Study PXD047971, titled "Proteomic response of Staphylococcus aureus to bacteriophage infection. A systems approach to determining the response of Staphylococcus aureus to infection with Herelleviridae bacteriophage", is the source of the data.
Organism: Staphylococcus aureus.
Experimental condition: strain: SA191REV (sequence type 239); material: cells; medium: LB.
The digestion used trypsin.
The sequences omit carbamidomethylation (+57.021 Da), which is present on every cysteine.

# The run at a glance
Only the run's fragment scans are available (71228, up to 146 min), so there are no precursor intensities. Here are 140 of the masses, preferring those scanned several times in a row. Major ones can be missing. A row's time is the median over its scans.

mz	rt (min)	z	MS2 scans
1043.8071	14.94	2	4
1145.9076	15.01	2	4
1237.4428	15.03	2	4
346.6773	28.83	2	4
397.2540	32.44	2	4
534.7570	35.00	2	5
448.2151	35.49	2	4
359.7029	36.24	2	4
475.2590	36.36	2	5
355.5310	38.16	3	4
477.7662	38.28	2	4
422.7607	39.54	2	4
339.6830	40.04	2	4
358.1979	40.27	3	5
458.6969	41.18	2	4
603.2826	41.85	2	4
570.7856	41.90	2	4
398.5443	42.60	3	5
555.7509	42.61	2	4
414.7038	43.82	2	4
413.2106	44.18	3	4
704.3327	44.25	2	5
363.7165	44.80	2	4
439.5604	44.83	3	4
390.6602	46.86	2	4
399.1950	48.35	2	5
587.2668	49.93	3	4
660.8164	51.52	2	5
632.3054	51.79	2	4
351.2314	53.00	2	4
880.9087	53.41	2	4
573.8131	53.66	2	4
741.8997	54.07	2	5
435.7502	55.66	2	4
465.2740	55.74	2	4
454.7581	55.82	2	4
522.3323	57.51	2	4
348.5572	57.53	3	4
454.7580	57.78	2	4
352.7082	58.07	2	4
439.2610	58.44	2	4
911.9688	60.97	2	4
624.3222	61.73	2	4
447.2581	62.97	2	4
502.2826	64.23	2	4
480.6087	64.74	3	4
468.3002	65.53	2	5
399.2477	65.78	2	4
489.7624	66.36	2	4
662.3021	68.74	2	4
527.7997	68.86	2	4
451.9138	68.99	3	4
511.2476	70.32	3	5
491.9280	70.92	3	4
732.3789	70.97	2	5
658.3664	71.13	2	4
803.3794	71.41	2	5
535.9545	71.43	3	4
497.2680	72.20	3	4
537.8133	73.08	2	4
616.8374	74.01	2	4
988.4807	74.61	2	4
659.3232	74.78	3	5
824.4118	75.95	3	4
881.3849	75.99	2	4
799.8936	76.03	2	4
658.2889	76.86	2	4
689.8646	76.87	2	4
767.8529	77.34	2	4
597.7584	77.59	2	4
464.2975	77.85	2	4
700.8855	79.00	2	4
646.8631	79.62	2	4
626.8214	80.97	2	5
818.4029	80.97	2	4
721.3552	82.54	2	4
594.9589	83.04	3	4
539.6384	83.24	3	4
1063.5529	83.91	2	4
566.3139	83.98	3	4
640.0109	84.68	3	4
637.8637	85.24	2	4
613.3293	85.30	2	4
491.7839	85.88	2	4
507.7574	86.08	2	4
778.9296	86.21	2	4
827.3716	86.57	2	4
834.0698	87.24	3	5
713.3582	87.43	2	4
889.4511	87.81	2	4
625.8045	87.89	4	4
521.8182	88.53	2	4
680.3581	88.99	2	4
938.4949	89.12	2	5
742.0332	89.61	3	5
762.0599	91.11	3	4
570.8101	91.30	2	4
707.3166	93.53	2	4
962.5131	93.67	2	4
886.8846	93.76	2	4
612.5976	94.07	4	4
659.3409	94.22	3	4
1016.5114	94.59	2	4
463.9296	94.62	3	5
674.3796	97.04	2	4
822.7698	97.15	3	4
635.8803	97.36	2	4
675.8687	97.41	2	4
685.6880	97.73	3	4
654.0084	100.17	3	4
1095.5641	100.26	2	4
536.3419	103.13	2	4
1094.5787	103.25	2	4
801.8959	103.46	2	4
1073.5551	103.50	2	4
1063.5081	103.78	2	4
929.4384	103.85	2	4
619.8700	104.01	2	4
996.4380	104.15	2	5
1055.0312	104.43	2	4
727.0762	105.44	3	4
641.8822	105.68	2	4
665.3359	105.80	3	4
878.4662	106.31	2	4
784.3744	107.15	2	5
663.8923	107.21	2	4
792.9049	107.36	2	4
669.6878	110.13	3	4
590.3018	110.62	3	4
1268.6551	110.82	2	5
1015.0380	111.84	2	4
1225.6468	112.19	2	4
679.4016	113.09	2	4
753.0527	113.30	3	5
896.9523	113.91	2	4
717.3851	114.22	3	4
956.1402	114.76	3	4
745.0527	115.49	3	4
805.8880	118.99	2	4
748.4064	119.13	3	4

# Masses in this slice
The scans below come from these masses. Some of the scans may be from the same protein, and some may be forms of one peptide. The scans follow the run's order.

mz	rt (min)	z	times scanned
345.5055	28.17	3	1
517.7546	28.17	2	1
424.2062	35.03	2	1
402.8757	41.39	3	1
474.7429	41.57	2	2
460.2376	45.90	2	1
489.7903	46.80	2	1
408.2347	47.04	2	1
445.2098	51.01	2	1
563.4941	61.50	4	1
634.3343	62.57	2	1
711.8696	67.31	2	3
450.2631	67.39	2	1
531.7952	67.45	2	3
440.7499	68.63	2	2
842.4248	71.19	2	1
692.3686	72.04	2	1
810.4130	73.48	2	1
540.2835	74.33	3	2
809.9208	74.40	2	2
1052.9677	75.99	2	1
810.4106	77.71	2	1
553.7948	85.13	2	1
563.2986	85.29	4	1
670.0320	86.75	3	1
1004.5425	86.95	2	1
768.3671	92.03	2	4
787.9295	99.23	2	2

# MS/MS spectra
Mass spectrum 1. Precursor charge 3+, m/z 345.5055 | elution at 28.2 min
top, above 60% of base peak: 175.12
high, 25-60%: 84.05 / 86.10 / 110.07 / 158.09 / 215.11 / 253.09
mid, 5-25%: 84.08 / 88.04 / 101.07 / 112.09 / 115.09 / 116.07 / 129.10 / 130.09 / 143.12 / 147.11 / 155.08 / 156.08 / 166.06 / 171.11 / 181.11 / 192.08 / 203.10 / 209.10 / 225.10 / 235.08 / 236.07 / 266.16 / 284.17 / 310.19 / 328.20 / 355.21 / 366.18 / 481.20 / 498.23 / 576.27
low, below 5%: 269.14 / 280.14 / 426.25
Candidate: DHLDQAAHK (prob. 0.99)
Matched peaks: b2 at 253.09; imm. L/I at 86.10; imm. H at 110.07; imm. Q-NH3 at 84.05; y1-H2O at 129.10; imm. K-NH3 at 84.08; b3 at 366.18; y1 at 147.11; b4 at 481.20; y1-NH3 at 130.09; y3 at 355.21; y2 at 284.17; a2 at 225.10; a1 at 88.04; y2-H2O at 266.16; b2-H2O at 235.08; imm. Q at 101.07; y5-NH3++ at 269.14; int AAH at 280.14; y4 at 426.25

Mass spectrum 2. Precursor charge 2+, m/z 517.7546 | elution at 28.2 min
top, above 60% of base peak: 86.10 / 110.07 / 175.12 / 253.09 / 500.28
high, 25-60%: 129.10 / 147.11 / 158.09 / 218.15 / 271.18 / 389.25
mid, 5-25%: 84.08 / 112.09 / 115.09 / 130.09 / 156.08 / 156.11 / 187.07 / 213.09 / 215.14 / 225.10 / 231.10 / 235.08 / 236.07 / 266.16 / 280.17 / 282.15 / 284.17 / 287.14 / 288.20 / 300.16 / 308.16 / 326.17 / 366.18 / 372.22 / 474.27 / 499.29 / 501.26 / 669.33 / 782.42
The same neutral mass as scan 1, at another charge and at about the same time. The peaks in common include that scan's b2, b3, y1 and y2.
Candidate: DHLDQAAHK (prob. 0.99)
Matched peaks: b2 at 253.09; imm. H at 110.07; imm. L/I at 86.10; y1-H2O at 129.10; y1 at 147.11; a2 at 225.10; imm. K-NH3 at 84.08; y2 at 284.17; y1-NH3 at 130.09; y2-H2O at 266.16; y6 at 669.33; b3 at 366.18; y7 at 782.42; b2-H2O at 235.08

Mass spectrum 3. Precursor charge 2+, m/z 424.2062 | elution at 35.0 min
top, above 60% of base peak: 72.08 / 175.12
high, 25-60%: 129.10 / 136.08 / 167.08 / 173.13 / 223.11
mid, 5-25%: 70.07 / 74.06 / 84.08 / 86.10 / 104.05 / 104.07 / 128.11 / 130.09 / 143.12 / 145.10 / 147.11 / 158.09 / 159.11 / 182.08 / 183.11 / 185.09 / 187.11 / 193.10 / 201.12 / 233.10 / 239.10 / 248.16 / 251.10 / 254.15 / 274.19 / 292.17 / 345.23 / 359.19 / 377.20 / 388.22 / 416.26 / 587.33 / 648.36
Candidate: EMGNAAVR (prob. 0.99)
Matched peaks: imm. V at 72.08; y1 at 175.12; y1-NH3 at 158.09; y6 at 587.33; y2 at 274.19; y4 at 416.26; y3 at 345.23; imm. M at 104.05; a2 at 233.10

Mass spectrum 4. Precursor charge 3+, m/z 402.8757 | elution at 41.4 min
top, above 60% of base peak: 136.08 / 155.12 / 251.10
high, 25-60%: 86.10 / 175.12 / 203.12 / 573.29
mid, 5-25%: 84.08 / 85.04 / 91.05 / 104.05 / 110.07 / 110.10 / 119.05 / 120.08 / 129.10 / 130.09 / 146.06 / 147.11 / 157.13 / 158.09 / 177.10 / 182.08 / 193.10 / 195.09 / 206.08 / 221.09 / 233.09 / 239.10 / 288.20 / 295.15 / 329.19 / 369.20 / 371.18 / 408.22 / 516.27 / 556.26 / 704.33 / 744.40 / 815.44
Candidate: DYLATRPNEK (prob. 0.90)
Matched peaks: imm. Y at 136.08; a2 at 251.10; imm. L/I at 86.10; imm. K-NH3 at 84.08; y1-H2O at 129.10; y1-NH3 at 130.09; y7 at 815.44; y7++ at 408.22; y6 at 744.40; y1 at 147.11; int ATR at 329.19

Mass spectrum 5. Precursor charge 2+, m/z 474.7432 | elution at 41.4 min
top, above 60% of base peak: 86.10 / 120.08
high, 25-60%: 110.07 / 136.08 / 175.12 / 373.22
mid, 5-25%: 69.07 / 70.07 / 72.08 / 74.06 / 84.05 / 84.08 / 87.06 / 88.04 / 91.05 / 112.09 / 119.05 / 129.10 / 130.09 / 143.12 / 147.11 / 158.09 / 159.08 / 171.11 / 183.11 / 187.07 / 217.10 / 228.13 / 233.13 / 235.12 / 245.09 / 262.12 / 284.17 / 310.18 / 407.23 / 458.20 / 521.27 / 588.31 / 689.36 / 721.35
Candidate: INAENPYK (prob. 0.99)
Matched peaks: imm. L/I at 86.10; imm. Y at 136.08; imm. P at 70.07; y3 at 407.23; y1-H2O at 129.10; y1 at 147.11; imm. K-NH3 at 84.08; b2 at 228.13; y1-NH3 at 130.09; y4 at 521.27; imm. N at 87.06; y2 at 310.18; y6 at 721.35; imm. E-H2O at 84.05

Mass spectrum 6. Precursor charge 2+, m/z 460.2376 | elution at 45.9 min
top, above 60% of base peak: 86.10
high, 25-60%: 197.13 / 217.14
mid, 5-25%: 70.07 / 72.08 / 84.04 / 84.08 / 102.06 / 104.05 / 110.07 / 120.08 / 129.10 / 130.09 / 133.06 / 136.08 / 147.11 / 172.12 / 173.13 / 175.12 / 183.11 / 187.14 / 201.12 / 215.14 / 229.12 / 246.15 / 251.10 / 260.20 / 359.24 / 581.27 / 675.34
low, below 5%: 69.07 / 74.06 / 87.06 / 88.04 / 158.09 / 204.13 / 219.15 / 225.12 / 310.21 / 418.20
Candidate: MISNDAIR (prob. 0.60); alternatively MLKENER (prob. 0.30)
Matched peaks, assuming the first: imm. L/I at 86.10; a2 at 217.14; y6 at 675.34; y1 at 175.12; imm. M at 104.05; y3 at 359.24; y1-NH3 at 158.09; imm. N at 87.06; imm. D at 88.04

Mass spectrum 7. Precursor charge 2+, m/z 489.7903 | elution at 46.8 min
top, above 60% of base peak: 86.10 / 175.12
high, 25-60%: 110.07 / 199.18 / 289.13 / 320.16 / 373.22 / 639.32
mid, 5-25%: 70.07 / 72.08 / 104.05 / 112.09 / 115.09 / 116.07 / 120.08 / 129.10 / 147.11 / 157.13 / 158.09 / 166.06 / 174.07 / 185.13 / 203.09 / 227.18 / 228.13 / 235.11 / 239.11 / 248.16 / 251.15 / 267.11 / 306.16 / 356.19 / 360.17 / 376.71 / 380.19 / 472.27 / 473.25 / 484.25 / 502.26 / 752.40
Candidate: LIIHEPTR (prob. 0.99)
Matched peaks: imm. L/I at 86.10; y1 at 175.12; a2 at 199.18; y3 at 373.22; y5++ at 320.16; imm. H at 110.07; y5 at 639.32; y4 at 502.26; y6 at 752.40; b2 at 227.18; y1-NH3 at 158.09; int HE at 267.11; imm. P at 70.07; int IH at 251.15; int IHE at 380.19; y3-NH3 at 356.19; int HE-CO at 239.11; imm. R-NH3 at 112.09; y4-H2O at 484.25; y6++ at 376.71

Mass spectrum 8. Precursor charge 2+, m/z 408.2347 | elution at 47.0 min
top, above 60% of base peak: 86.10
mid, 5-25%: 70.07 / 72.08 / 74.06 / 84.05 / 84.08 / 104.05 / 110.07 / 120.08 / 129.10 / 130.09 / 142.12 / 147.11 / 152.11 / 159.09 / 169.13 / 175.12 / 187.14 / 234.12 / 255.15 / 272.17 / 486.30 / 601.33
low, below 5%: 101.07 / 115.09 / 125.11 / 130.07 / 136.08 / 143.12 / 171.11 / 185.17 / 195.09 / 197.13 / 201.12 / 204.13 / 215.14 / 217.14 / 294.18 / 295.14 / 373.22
Candidate: LTDLTPR (prob. 0.99)
Matched peaks: imm. L/I at 86.10; imm. P at 70.07; y2-NH3 at 255.15; a2 at 187.14; y4 at 486.30; y5 at 601.33; y1 at 175.12; imm. T at 74.06; y2 at 272.17; b2 at 215.14; y3 at 373.22; b2-H2O at 197.13

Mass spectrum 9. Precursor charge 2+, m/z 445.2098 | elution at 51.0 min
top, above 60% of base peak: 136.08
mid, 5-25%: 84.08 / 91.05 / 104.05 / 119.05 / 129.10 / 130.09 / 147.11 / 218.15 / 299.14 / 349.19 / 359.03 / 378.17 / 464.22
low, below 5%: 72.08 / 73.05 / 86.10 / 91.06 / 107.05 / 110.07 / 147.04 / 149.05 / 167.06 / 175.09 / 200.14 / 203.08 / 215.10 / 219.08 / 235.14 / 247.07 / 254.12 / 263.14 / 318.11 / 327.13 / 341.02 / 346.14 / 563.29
Candidate: YYVDMAK (prob. 0.99)
Matched peaks: imm. Y at 136.08; a2 at 299.14; y2 at 218.15; y1 at 147.11; y1-H2O at 129.10; imm. M at 104.05; int YVD at 378.17; y3 at 349.19; imm. K-NH3 at 84.08; y1-NH3 at 130.09; y4 at 464.22; y5 at 563.29; imm. V at 72.08; int VD at 215.10; int VDM at 346.14; int YV-CO at 235.14; int DM at 247.07; y2-H2O at 200.14; int DM-CO at 219.08; int YV at 263.14; int DMA at 318.11; b2 at 327.13; int MA-CO at 175.09; int MA at 203.08

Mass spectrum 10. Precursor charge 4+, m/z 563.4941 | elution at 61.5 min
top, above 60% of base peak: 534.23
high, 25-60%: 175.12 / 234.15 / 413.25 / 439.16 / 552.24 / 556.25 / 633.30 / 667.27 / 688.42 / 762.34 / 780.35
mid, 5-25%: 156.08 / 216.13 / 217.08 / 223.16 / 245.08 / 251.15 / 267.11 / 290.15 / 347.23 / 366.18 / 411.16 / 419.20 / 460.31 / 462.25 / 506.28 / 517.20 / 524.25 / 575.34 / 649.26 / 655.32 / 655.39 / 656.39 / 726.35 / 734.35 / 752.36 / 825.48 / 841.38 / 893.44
Candidate: RFDDVEFDEEQDAVHEDR (prob. 0.99)
Matched peaks: b4 at 534.23; b6 at 762.34; y4 at 556.25; b5 at 633.30; y1 at 175.12; y6 at 726.35; y7 at 841.38; a6 at 734.35; y2 at 290.15; y5 at 655.32; b4-NH3 at 517.20; b3 at 419.20; int VHE at 366.18

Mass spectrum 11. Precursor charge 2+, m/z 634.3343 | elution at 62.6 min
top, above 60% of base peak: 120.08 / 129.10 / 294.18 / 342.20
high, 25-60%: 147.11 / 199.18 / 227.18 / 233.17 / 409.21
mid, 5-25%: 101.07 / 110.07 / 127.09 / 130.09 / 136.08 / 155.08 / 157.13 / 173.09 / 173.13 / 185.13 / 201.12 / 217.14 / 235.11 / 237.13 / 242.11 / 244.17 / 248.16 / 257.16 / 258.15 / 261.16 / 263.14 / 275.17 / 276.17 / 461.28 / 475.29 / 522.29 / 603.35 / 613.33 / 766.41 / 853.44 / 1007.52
Candidate: FIGPSYQSIQK (prob. 0.90)
Matched peaks: y1-H2O at 129.10; imm. F at 120.08; a2 at 233.17; y1 at 147.11; y1-NH3 at 130.09; y4 at 475.29; y9 at 1007.52; imm. Y at 136.08; y2-NH3 at 258.15; y7 at 853.44; b2 at 261.16; y6 at 766.41; y2 at 275.17; y5 at 603.35; int GPS at 242.11; imm. Q at 101.07; y2-H2O at 257.16

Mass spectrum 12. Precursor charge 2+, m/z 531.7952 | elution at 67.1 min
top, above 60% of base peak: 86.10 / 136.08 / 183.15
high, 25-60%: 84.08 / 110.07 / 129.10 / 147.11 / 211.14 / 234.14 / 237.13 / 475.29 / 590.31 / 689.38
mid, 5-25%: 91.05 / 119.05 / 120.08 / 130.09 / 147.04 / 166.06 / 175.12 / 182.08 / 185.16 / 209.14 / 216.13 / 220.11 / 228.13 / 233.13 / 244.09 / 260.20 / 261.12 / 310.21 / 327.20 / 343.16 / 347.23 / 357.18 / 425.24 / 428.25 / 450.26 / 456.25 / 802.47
Candidate: YPLVDGALSK (prob. 0.99)
Matched peaks: imm. Y at 136.08; imm. L/I at 86.10; int PL-CO at 183.15; y1-H2O at 129.10; y7 at 689.38; int PL at 211.14; y1 at 147.11; y2 at 234.14; imm. K-NH3 at 84.08; y5 at 475.29; y6 at 590.31; y1-NH3 at 130.09; a2 at 233.13; y8 at 802.47; int DGA at 244.09; int DGAL at 357.18; b2 at 261.12; y3 at 347.23; y9++ at 450.26; int VDGA at 343.16; y2-H2O at 216.13; int PLV at 310.21; int PLVD at 425.24

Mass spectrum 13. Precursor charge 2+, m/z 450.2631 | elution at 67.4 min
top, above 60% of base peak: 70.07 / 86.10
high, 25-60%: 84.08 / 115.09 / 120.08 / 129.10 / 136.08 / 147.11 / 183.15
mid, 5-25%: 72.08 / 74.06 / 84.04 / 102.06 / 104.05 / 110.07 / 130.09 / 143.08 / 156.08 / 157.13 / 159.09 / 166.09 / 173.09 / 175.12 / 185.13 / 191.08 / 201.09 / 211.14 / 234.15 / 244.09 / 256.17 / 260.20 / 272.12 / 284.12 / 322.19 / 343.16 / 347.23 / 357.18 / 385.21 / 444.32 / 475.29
Relative to scan 12, the neutral mass is about 163.06 Da lighter. The peaks in common include that scan's y1, y2, y3 and y5.
Candidate: PLVDGALSK (prob. 0.80); alternatively anything else (prob. 0.20)
Matched peaks: imm. L/I at 86.10; imm. P at 70.07; a2 at 183.15; y1-H2O at 129.10; y1 at 147.11; imm. K-NH3 at 84.08; imm. V at 72.08; int AL-CO at 157.13; b2 at 211.14; y2 at 234.15; y1-NH3 at 130.09; int AL at 185.13; int DGA at 244.09; int VDG at 272.12; int VDGA at 343.16; int LVDG at 385.21; y3 at 347.23; y5 at 475.29; int DGAL at 357.18

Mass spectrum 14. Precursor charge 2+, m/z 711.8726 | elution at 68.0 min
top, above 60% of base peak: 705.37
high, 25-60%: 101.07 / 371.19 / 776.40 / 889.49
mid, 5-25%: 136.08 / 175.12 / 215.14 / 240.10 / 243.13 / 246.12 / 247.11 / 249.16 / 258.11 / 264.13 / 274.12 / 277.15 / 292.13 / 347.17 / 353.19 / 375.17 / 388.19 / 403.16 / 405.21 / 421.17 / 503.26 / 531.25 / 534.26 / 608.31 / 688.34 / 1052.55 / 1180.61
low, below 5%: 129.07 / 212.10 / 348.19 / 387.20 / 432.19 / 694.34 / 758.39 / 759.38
Candidate: IEQYLAPGGYGVR (prob. 0.99)
Matched peaks: y7 at 705.37; y8 at 776.40; y9 at 889.49; imm. Q at 101.07; b3 at 371.19; b2 at 243.13; a2 at 215.14; y10 at 1052.55; y1 at 175.12; imm. Y at 136.08; int EQ at 258.11; int EQ-H2O at 240.10; int QY-CO at 264.13; int EQY-H2O at 403.16; int YL at 277.15; int QY at 292.13; y7-NH3 at 688.34; int QYL at 405.21; int PGGY at 375.17; int YL-CO at 249.16; int EQY at 421.17; y6 at 608.31; y7++ at 353.19; int PGGYGV at 531.25; b4 at 534.26; y11 at 1180.61; int PGG at 212.10; int YLA at 348.19; y8-NH3 at 759.38; int PGGYG at 432.19

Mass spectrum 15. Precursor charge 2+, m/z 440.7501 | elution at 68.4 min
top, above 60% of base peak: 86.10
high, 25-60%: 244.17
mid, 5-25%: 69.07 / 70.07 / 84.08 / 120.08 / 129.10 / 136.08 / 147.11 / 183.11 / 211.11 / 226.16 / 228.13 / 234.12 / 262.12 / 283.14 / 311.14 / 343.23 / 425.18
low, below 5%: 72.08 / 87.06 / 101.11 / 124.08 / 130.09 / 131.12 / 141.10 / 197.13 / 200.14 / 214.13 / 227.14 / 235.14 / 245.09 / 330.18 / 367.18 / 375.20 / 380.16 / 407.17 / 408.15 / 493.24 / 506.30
Candidate: INFYVPK (prob. 0.99)
Matched peaks: imm. L/I at 86.10; y2 at 244.17; int NFY at 425.18; imm. Y at 136.08; y1 at 147.11; y2-H2O at 226.16; int NF at 262.12; imm. P at 70.07; y1-H2O at 129.10; int FY-CO at 283.14; b2 at 228.13; imm. K-NH3 at 84.08; int NF-CO at 234.12; int FY at 311.14; b2-NH3 at 211.11; imm. F at 120.08; y3 at 343.23; y1-NH3 at 130.09; a2 at 200.14; imm. V at 72.08; imm. K at 101.11; imm. N at 87.06; b3 at 375.20; y4 at 506.30; int VP at 197.13; y2-NH3 at 227.14

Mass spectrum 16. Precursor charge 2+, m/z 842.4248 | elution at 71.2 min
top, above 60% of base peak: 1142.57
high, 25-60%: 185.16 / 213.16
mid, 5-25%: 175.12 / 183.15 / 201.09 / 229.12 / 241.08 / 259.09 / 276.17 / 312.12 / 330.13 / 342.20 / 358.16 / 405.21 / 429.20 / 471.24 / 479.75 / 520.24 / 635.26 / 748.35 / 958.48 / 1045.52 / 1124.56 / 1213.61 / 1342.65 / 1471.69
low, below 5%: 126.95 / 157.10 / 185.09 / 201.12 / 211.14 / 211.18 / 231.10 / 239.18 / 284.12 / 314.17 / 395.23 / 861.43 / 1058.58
Candidate: LVEEAPSPILDDETR (prob. 0.99)
Matched peaks: y10 at 1142.57; a2 at 185.16; b2 at 213.16; y4 at 520.24; y8 at 958.48; int EEA at 330.13; int EE at 259.09; y3 at 405.21; y11 at 1213.61; y2 at 276.17; y6 at 748.35; int EEA-H2O at 312.12; int VE at 229.12; b3 at 342.20; y9 at 1045.52; y1 at 175.12; int EE-H2O at 241.08; y5 at 635.26; int VEE at 358.16; b4 at 471.24; y8++ at 479.75; int EA at 201.09; int PI-CO at 183.15; y12 at 1342.65; int VEEA at 429.20; y13 at 1471.69; y10-H2O at 1124.56; int PI at 211.14; int PS-CO at 157.10; int PS at 185.09; int ET at 231.10; int PSPI at 395.23; int VE-CO at 201.12; y7 at 861.43

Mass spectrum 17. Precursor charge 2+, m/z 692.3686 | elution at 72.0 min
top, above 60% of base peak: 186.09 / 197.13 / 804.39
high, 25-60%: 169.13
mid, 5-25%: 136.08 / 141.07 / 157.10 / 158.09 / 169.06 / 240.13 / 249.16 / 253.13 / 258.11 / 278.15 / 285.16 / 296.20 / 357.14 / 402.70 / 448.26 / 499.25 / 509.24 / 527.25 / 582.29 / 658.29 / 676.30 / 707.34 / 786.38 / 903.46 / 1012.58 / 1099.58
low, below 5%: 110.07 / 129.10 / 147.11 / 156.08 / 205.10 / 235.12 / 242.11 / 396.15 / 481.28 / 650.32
Candidate: ANVPVVPGSDGLMK (prob. 0.99)
Matched peaks: b2 at 186.09; y8 at 804.39; int VP at 197.13; int VP-CO at 169.13; b2-NH3 at 169.06; int VPV at 296.20; y4 at 448.26; int PGSD at 357.14; y9 at 903.46; int PGSDGL at 527.25; y11 at 1099.58; b3 at 285.16; y8++ at 402.70; y7 at 707.34; y8-H2O at 786.38; a2 at 158.09; y2 at 278.15; int PGS at 242.11; y1 at 147.11; y1-H2O at 129.10; y6 at 650.32; b5 at 481.28

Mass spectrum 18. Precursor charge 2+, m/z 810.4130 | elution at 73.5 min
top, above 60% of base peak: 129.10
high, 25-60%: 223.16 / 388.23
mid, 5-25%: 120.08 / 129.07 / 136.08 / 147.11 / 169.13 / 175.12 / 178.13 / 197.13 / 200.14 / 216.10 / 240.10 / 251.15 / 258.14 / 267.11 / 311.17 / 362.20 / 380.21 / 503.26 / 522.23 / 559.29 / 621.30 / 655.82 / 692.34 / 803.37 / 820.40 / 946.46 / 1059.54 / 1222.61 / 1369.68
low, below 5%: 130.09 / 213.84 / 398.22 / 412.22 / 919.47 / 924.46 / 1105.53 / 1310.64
Candidate: HIFYLSNIEN[+0.9840]NVR (prob. 0.98)
Matched peaks: a2 at 223.16; y3 at 388.23; b2 at 251.15; b3-H2O at 380.21; y11 at 1369.68; y4 at 503.26; y1 at 175.12; imm. Y at 136.08; imm. F at 120.08; y8 at 946.46; y9 at 1059.54; y10 at 1222.61; b9++ at 559.29; b3 at 398.22

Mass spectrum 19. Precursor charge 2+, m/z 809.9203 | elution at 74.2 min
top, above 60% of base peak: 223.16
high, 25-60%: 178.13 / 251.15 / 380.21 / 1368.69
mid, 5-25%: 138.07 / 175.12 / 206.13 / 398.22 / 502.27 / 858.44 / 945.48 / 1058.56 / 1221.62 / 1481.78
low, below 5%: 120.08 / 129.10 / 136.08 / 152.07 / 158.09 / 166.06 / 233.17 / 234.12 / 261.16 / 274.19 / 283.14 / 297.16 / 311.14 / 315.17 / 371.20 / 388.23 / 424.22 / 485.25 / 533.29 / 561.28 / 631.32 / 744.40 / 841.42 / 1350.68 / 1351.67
Relative to scan 18, this peptide measures about 0.99 Da lighter. The peaks in common include scan 18's b2, b3, y1 and y3. Shifted by that mass: that scan's y4 to 502.27, y8 to 945.48, y9 to 1058.56, y10 to 1221.62, y11 to 1368.69.
Candidate: HIFYLSNIENNVR (prob. 0.99)
Matched peaks: a2 at 223.16; y11 at 1368.69; b2 at 251.15; b3-H2O at 380.21; y8 at 945.48; y10 at 1221.62; y9 at 1058.56; y4 at 502.27; y1 at 175.12; b3 at 398.22; y12 at 1481.78; y7 at 858.44; y5 at 631.32; b4 at 561.28; y11-NH3 at 1351.67; y6 at 744.40; int IF at 261.16; imm. Y at 136.08; y4-NH3 at 485.25; int FY at 311.14; a4 at 533.29; y2 at 274.19; y3-NH3 at 371.20; imm. F at 120.08; int IF-CO at 233.17; int FY-CO at 283.14; int IFY at 424.22; int LSN-H2O at 297.16; y11-H2O at 1350.68; y7-NH3 at 841.42; y3 at 388.23; int LSN at 315.17; y1-NH3 at 158.09

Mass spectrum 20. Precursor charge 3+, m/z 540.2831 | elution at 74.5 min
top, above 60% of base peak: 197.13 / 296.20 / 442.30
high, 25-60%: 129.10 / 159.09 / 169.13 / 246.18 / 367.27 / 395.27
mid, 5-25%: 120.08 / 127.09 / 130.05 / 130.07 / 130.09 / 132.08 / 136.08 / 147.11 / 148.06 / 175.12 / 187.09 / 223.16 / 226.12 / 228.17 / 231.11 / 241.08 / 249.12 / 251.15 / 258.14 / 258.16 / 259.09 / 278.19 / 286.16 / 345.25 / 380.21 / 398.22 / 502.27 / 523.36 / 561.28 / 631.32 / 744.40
The same neutral mass as scan 19, at another charge and at about the same time. Recurring here: scan 19's b2, b3, b4, y1, y4, y5 and y6.
Candidate: HIFYLSNIENNVR (prob. 0.99)
Matched peaks: y5 at 631.32; imm. F at 120.08; y4 at 502.27; a2 at 223.16; b2 at 251.15; b3-H2O at 380.21; b4 at 561.28; y1 at 175.12; b3 at 398.22; imm. Y at 136.08; y6 at 744.40

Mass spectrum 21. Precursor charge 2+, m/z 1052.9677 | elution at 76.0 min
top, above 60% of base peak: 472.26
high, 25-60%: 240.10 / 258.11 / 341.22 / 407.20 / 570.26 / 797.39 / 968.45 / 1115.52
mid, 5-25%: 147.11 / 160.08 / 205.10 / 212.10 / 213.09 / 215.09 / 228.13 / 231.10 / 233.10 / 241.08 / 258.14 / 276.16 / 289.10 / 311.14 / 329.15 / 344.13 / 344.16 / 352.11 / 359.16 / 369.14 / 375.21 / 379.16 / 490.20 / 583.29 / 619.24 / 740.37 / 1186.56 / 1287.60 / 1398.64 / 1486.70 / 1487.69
Candidate: MTEQEAQTAFGNGGLYMEK (prob. 0.99)
Matched peaks: y7 at 797.39; y4 at 570.26; int EQ-H2O at 240.10; y9 at 968.45; int EQ at 258.11; y3 at 407.20; y10 at 1115.52; y12 at 1287.60; b2-H2O at 215.09; b3-H2O at 344.13; y11 at 1186.56; int QEA at 329.15; b2 at 233.10; y2-H2O at 258.14; int GGL at 228.13; y2 at 276.16; int TEQ at 359.16; y6 at 740.37; int TE-H2O at 213.09; y1 at 147.11; b4 at 490.20; y13-NH3 at 1398.64; y14 M+1 at 1487.69; b5 at 619.24; int QEA-H2O at 311.14; a2 at 205.10; y14 at 1486.70; int TE at 231.10

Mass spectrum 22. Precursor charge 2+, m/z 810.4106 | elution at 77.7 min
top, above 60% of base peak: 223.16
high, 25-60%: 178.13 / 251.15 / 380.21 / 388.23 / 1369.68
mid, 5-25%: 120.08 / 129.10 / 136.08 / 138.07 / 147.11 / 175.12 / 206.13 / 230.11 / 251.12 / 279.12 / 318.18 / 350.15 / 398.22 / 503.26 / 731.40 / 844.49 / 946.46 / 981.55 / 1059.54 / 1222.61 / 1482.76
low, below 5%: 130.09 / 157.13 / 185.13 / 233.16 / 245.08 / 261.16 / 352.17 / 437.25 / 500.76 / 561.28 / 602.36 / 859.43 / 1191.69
Same precursor as scan 18, but 4 min later. The peaks in common include scan 18's b3, y1, y3, y4, y8, y9, y10 and y11.
Candidate: HIFYLSNIEN[+0.9840]NVR (prob. 0.98)
Matched peaks: a2 at 223.16; y11 at 1369.68; b2 at 251.15; b3-H2O at 380.21; y3 at 388.23; y1 at 175.12; y10 at 1222.61; imm. F at 120.08; y8 at 946.46; y9 at 1059.54; imm. Y at 136.08; y12 at 1482.76; y4 at 503.26; b3 at 398.22; int IF at 261.16; b4 at 561.28; y7 at 859.43; int IF-CO at 233.16; int EN[+0.9840] at 245.08

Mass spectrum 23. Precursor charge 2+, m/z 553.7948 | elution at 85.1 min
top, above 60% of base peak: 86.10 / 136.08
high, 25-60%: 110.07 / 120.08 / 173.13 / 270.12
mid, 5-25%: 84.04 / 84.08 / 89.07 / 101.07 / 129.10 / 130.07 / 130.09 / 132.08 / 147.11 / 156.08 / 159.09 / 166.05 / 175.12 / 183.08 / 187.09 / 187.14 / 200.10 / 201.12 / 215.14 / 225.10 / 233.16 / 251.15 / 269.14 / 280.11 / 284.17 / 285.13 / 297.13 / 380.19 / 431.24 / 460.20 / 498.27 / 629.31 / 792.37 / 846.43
Candidate: LFSLNDLER (prob. 0.40); alternatively anything else (prob. 0.60)
Matched peaks: imm. L/I at 86.10; imm. F at 120.08; imm. E-H2O at 84.04; y1 at 175.12; a2 at 233.16; y7 at 846.43

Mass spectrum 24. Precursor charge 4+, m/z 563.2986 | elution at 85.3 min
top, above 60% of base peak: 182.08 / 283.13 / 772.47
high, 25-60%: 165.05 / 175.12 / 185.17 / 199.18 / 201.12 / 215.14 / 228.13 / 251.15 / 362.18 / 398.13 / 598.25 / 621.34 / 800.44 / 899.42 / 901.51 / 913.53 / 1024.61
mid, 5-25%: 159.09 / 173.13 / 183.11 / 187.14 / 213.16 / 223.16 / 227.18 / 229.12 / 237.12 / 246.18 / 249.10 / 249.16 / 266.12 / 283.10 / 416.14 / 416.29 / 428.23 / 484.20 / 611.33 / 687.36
Candidate: HIEIQIVGDSYGNVIHLGER with an M+1 precursor (prob. 0.40); alternatively anything else (prob. 0.60)
Matched peaks: y1 at 175.12; b3-H2O at 362.18; b2 at 251.15; b5 at 621.34; y5 at 611.33; a2 at 223.16

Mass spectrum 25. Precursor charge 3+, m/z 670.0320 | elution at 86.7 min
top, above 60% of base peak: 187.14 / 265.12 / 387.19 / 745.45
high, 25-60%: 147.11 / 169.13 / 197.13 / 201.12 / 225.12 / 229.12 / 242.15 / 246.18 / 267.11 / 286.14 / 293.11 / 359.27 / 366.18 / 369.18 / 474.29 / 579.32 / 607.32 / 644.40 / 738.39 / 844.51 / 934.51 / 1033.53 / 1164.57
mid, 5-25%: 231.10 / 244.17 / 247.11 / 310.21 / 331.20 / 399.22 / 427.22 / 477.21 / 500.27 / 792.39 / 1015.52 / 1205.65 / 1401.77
Candidate: IQVEHPVTEMVTGIDLVK (prob. 0.99)
Matched peaks: y7 at 745.45; int TGID at 387.19; b2 at 242.15; b5 at 607.32; y6 at 644.40; int VEH at 366.18; int PV-CO at 169.13; b9 at 1033.53; y1 at 147.11; int PV at 197.13; int GID at 286.14; y4 at 474.29; y8 at 844.51; y2 at 246.18; y3 at 359.27; a5 at 579.32; int VE at 229.12; b10 at 1164.57; int VT at 201.12; b2-NH3 at 225.12; int EH at 267.11; y13 at 1401.77; int PVTE at 427.22; b9-H2O at 1015.52; int GIDL at 399.22; int TE at 231.10; y11 at 1205.65

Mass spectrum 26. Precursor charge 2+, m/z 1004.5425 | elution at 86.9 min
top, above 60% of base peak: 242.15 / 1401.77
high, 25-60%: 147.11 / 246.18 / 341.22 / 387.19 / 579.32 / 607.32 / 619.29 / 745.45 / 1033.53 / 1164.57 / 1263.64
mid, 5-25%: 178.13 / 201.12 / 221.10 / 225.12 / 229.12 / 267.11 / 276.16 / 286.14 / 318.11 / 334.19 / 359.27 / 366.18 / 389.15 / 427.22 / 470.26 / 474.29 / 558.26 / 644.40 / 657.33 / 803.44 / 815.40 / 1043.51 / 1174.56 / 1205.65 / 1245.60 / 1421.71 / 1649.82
Same neutral mass as scan 25, in a different charge state and at about the same time. The peaks in common include that scan's y1, y2, y3, y4, y6, y7, y11 and y13.
Candidate: IQVEHPVTEMVTGIDLVK (prob. 0.99)
Matched peaks: b2 at 242.15; y13 at 1401.77; b5 at 607.32; a5 at 579.32; b10 at 1164.57; y1 at 147.11; int TGID at 387.19; b3 at 341.22; b11 at 1263.64; y2 at 246.18; y7 at 745.45; b9 at 1033.53; y4 at 474.29; int PVTEM at 558.26; int VE at 229.12; int VEH at 366.18; int EH at 267.11; int PVTEMV at 657.33; b4 at 470.26; y3 at 359.27; b15 at 1649.82; y6 at 644.40; y11 at 1205.65; int PVTE at 427.22; int HPV at 334.19; int VT at 201.12; b7 at 803.44; b13 at 1421.71; int GID at 286.14; b2-NH3 at 225.12

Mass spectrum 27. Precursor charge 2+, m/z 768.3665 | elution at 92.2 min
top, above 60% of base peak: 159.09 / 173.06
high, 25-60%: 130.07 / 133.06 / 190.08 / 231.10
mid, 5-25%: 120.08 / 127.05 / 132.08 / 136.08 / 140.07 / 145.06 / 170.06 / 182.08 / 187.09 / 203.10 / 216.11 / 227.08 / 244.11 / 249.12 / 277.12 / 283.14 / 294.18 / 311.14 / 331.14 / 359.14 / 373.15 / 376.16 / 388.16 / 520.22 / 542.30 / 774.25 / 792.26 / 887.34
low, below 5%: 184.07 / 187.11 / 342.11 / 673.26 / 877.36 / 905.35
Candidate: TEVSVDAYETFFK (prob. 0.90)
Matched peaks: b2 at 231.10; a2 at 203.10; imm. Y at 136.08; imm. F at 120.08; y4 at 542.30; y2 at 294.18

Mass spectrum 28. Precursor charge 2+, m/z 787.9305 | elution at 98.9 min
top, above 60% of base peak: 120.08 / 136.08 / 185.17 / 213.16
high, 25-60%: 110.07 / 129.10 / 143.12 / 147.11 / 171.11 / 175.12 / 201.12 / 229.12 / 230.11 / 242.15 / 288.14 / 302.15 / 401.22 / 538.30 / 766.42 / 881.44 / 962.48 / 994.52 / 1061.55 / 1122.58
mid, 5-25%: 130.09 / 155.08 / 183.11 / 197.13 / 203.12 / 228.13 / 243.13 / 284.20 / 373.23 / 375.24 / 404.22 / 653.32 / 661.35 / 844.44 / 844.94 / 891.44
Candidate: IGMVIVATESAVDAAK (prob. 0.99)
Matched peaks: b3 at 302.15; y1-H2O at 129.10; y2-NH3 at 201.12; b2 at 171.11; int GMV at 288.14; a2 at 143.12; y10 at 962.48; y11 at 1061.55; b4 at 401.22; y1 at 147.11; a4 at 373.23; y1-NH3 at 130.09; y9 at 891.44; y4 at 404.22; int IVA at 284.20; y7 at 661.35

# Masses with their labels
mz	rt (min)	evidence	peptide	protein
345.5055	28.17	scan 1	DHLDQAAHK	mvaS
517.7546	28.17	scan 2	DHLDQAAHK	mvaS
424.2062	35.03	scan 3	EMGNAAVR	Biotin carboxylase (A0A5S9I4R7)
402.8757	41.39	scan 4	DYLATRPNEK	mvaS
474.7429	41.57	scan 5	INAENPYK	Biotin carboxylase (A0A5S9I4R7)
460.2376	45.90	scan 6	MISNDAIR (uncertain)	femC, if the peptide is right
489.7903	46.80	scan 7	LIIHEPTR	Biotin carboxylase (A0A5S9I4R7)
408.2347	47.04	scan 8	LTDLTPR	femC
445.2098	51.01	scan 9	YYVDMAK	mvaS
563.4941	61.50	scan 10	RFDDVEFDEEQDAVHEDR	mvaS
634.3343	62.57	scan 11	FIGPSYQSIQK	Biotin carboxylase (A0A5S9I4R7)
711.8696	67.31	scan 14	IEQYLAPGGYGVR	Biotin carboxylase (A0A5S9I4R7)
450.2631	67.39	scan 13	PLVDGALSK (uncertain)	mvaS, if the peptide is right
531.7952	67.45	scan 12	YPLVDGALSK	mvaS
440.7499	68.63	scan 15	INFYVPK	mvaS
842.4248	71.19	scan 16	LVEEAPSPILDDETR	Biotin carboxylase (A0A5S9I4R7)
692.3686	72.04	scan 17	ANVPVVPGSDGLMK	Biotin carboxylase (A0A5S9I4R7)
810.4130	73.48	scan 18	HIFYLSNIEN[+0.9840]NVR	mvaS
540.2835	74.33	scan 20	HIFYLSNIENNVR	mvaS
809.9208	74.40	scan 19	HIFYLSNIENNVR	mvaS
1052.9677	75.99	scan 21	MTEQEAQTAFGNGGLYMEK	Biotin carboxylase (A0A5S9I4R7)
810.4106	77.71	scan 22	HIFYLSNIEN[+0.9840]NVR	mvaS
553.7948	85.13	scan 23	LFSLNDLER (only a guess)	femC, if the peptide is right
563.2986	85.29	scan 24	HIEIQIVGDSYGNVIHLGER with an M+1 precursor (only a guess)	Biotin carboxylase (A0A5S9I4R7), if the peptide is right
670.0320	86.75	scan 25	IQVEHPVTEMVTGIDLVK	Biotin carboxylase (A0A5S9I4R7)
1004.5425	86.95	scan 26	IQVEHPVTEMVTGIDLVK	Biotin carboxylase (A0A5S9I4R7)
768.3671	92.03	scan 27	TEVSVDAYETFFK	mvaS
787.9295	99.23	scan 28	IGMVIVATESAVDAAK	mvaS

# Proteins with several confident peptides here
- Scans 1, 2, 4, 9, 10, 12, 15, 18, 19, 20, 22, 27 and 28: 9 peptides of 3-hydroxy-3-methylglutaryl CoA synthase (mvaS, A0A0H3JTD9). These scans cover residues 8-21, 71-86, 123-132, 193-202, 324-332 and 339-382 of its 388 residues. Scan 13 may belong here too.
- Scans 3, 5, 7, 11, 14, 16, 17, 21, 25 and 26: 9 peptides of Biotin carboxylase (TMSFP482_14500, A0A5S9I4R7). These scans cover residues 101-111, 125-138, 182-200, 237-251, 253-260, 293-310, 339-346, 355-367 and 389-396 of its 451 residues. Scan 24 may belong here too.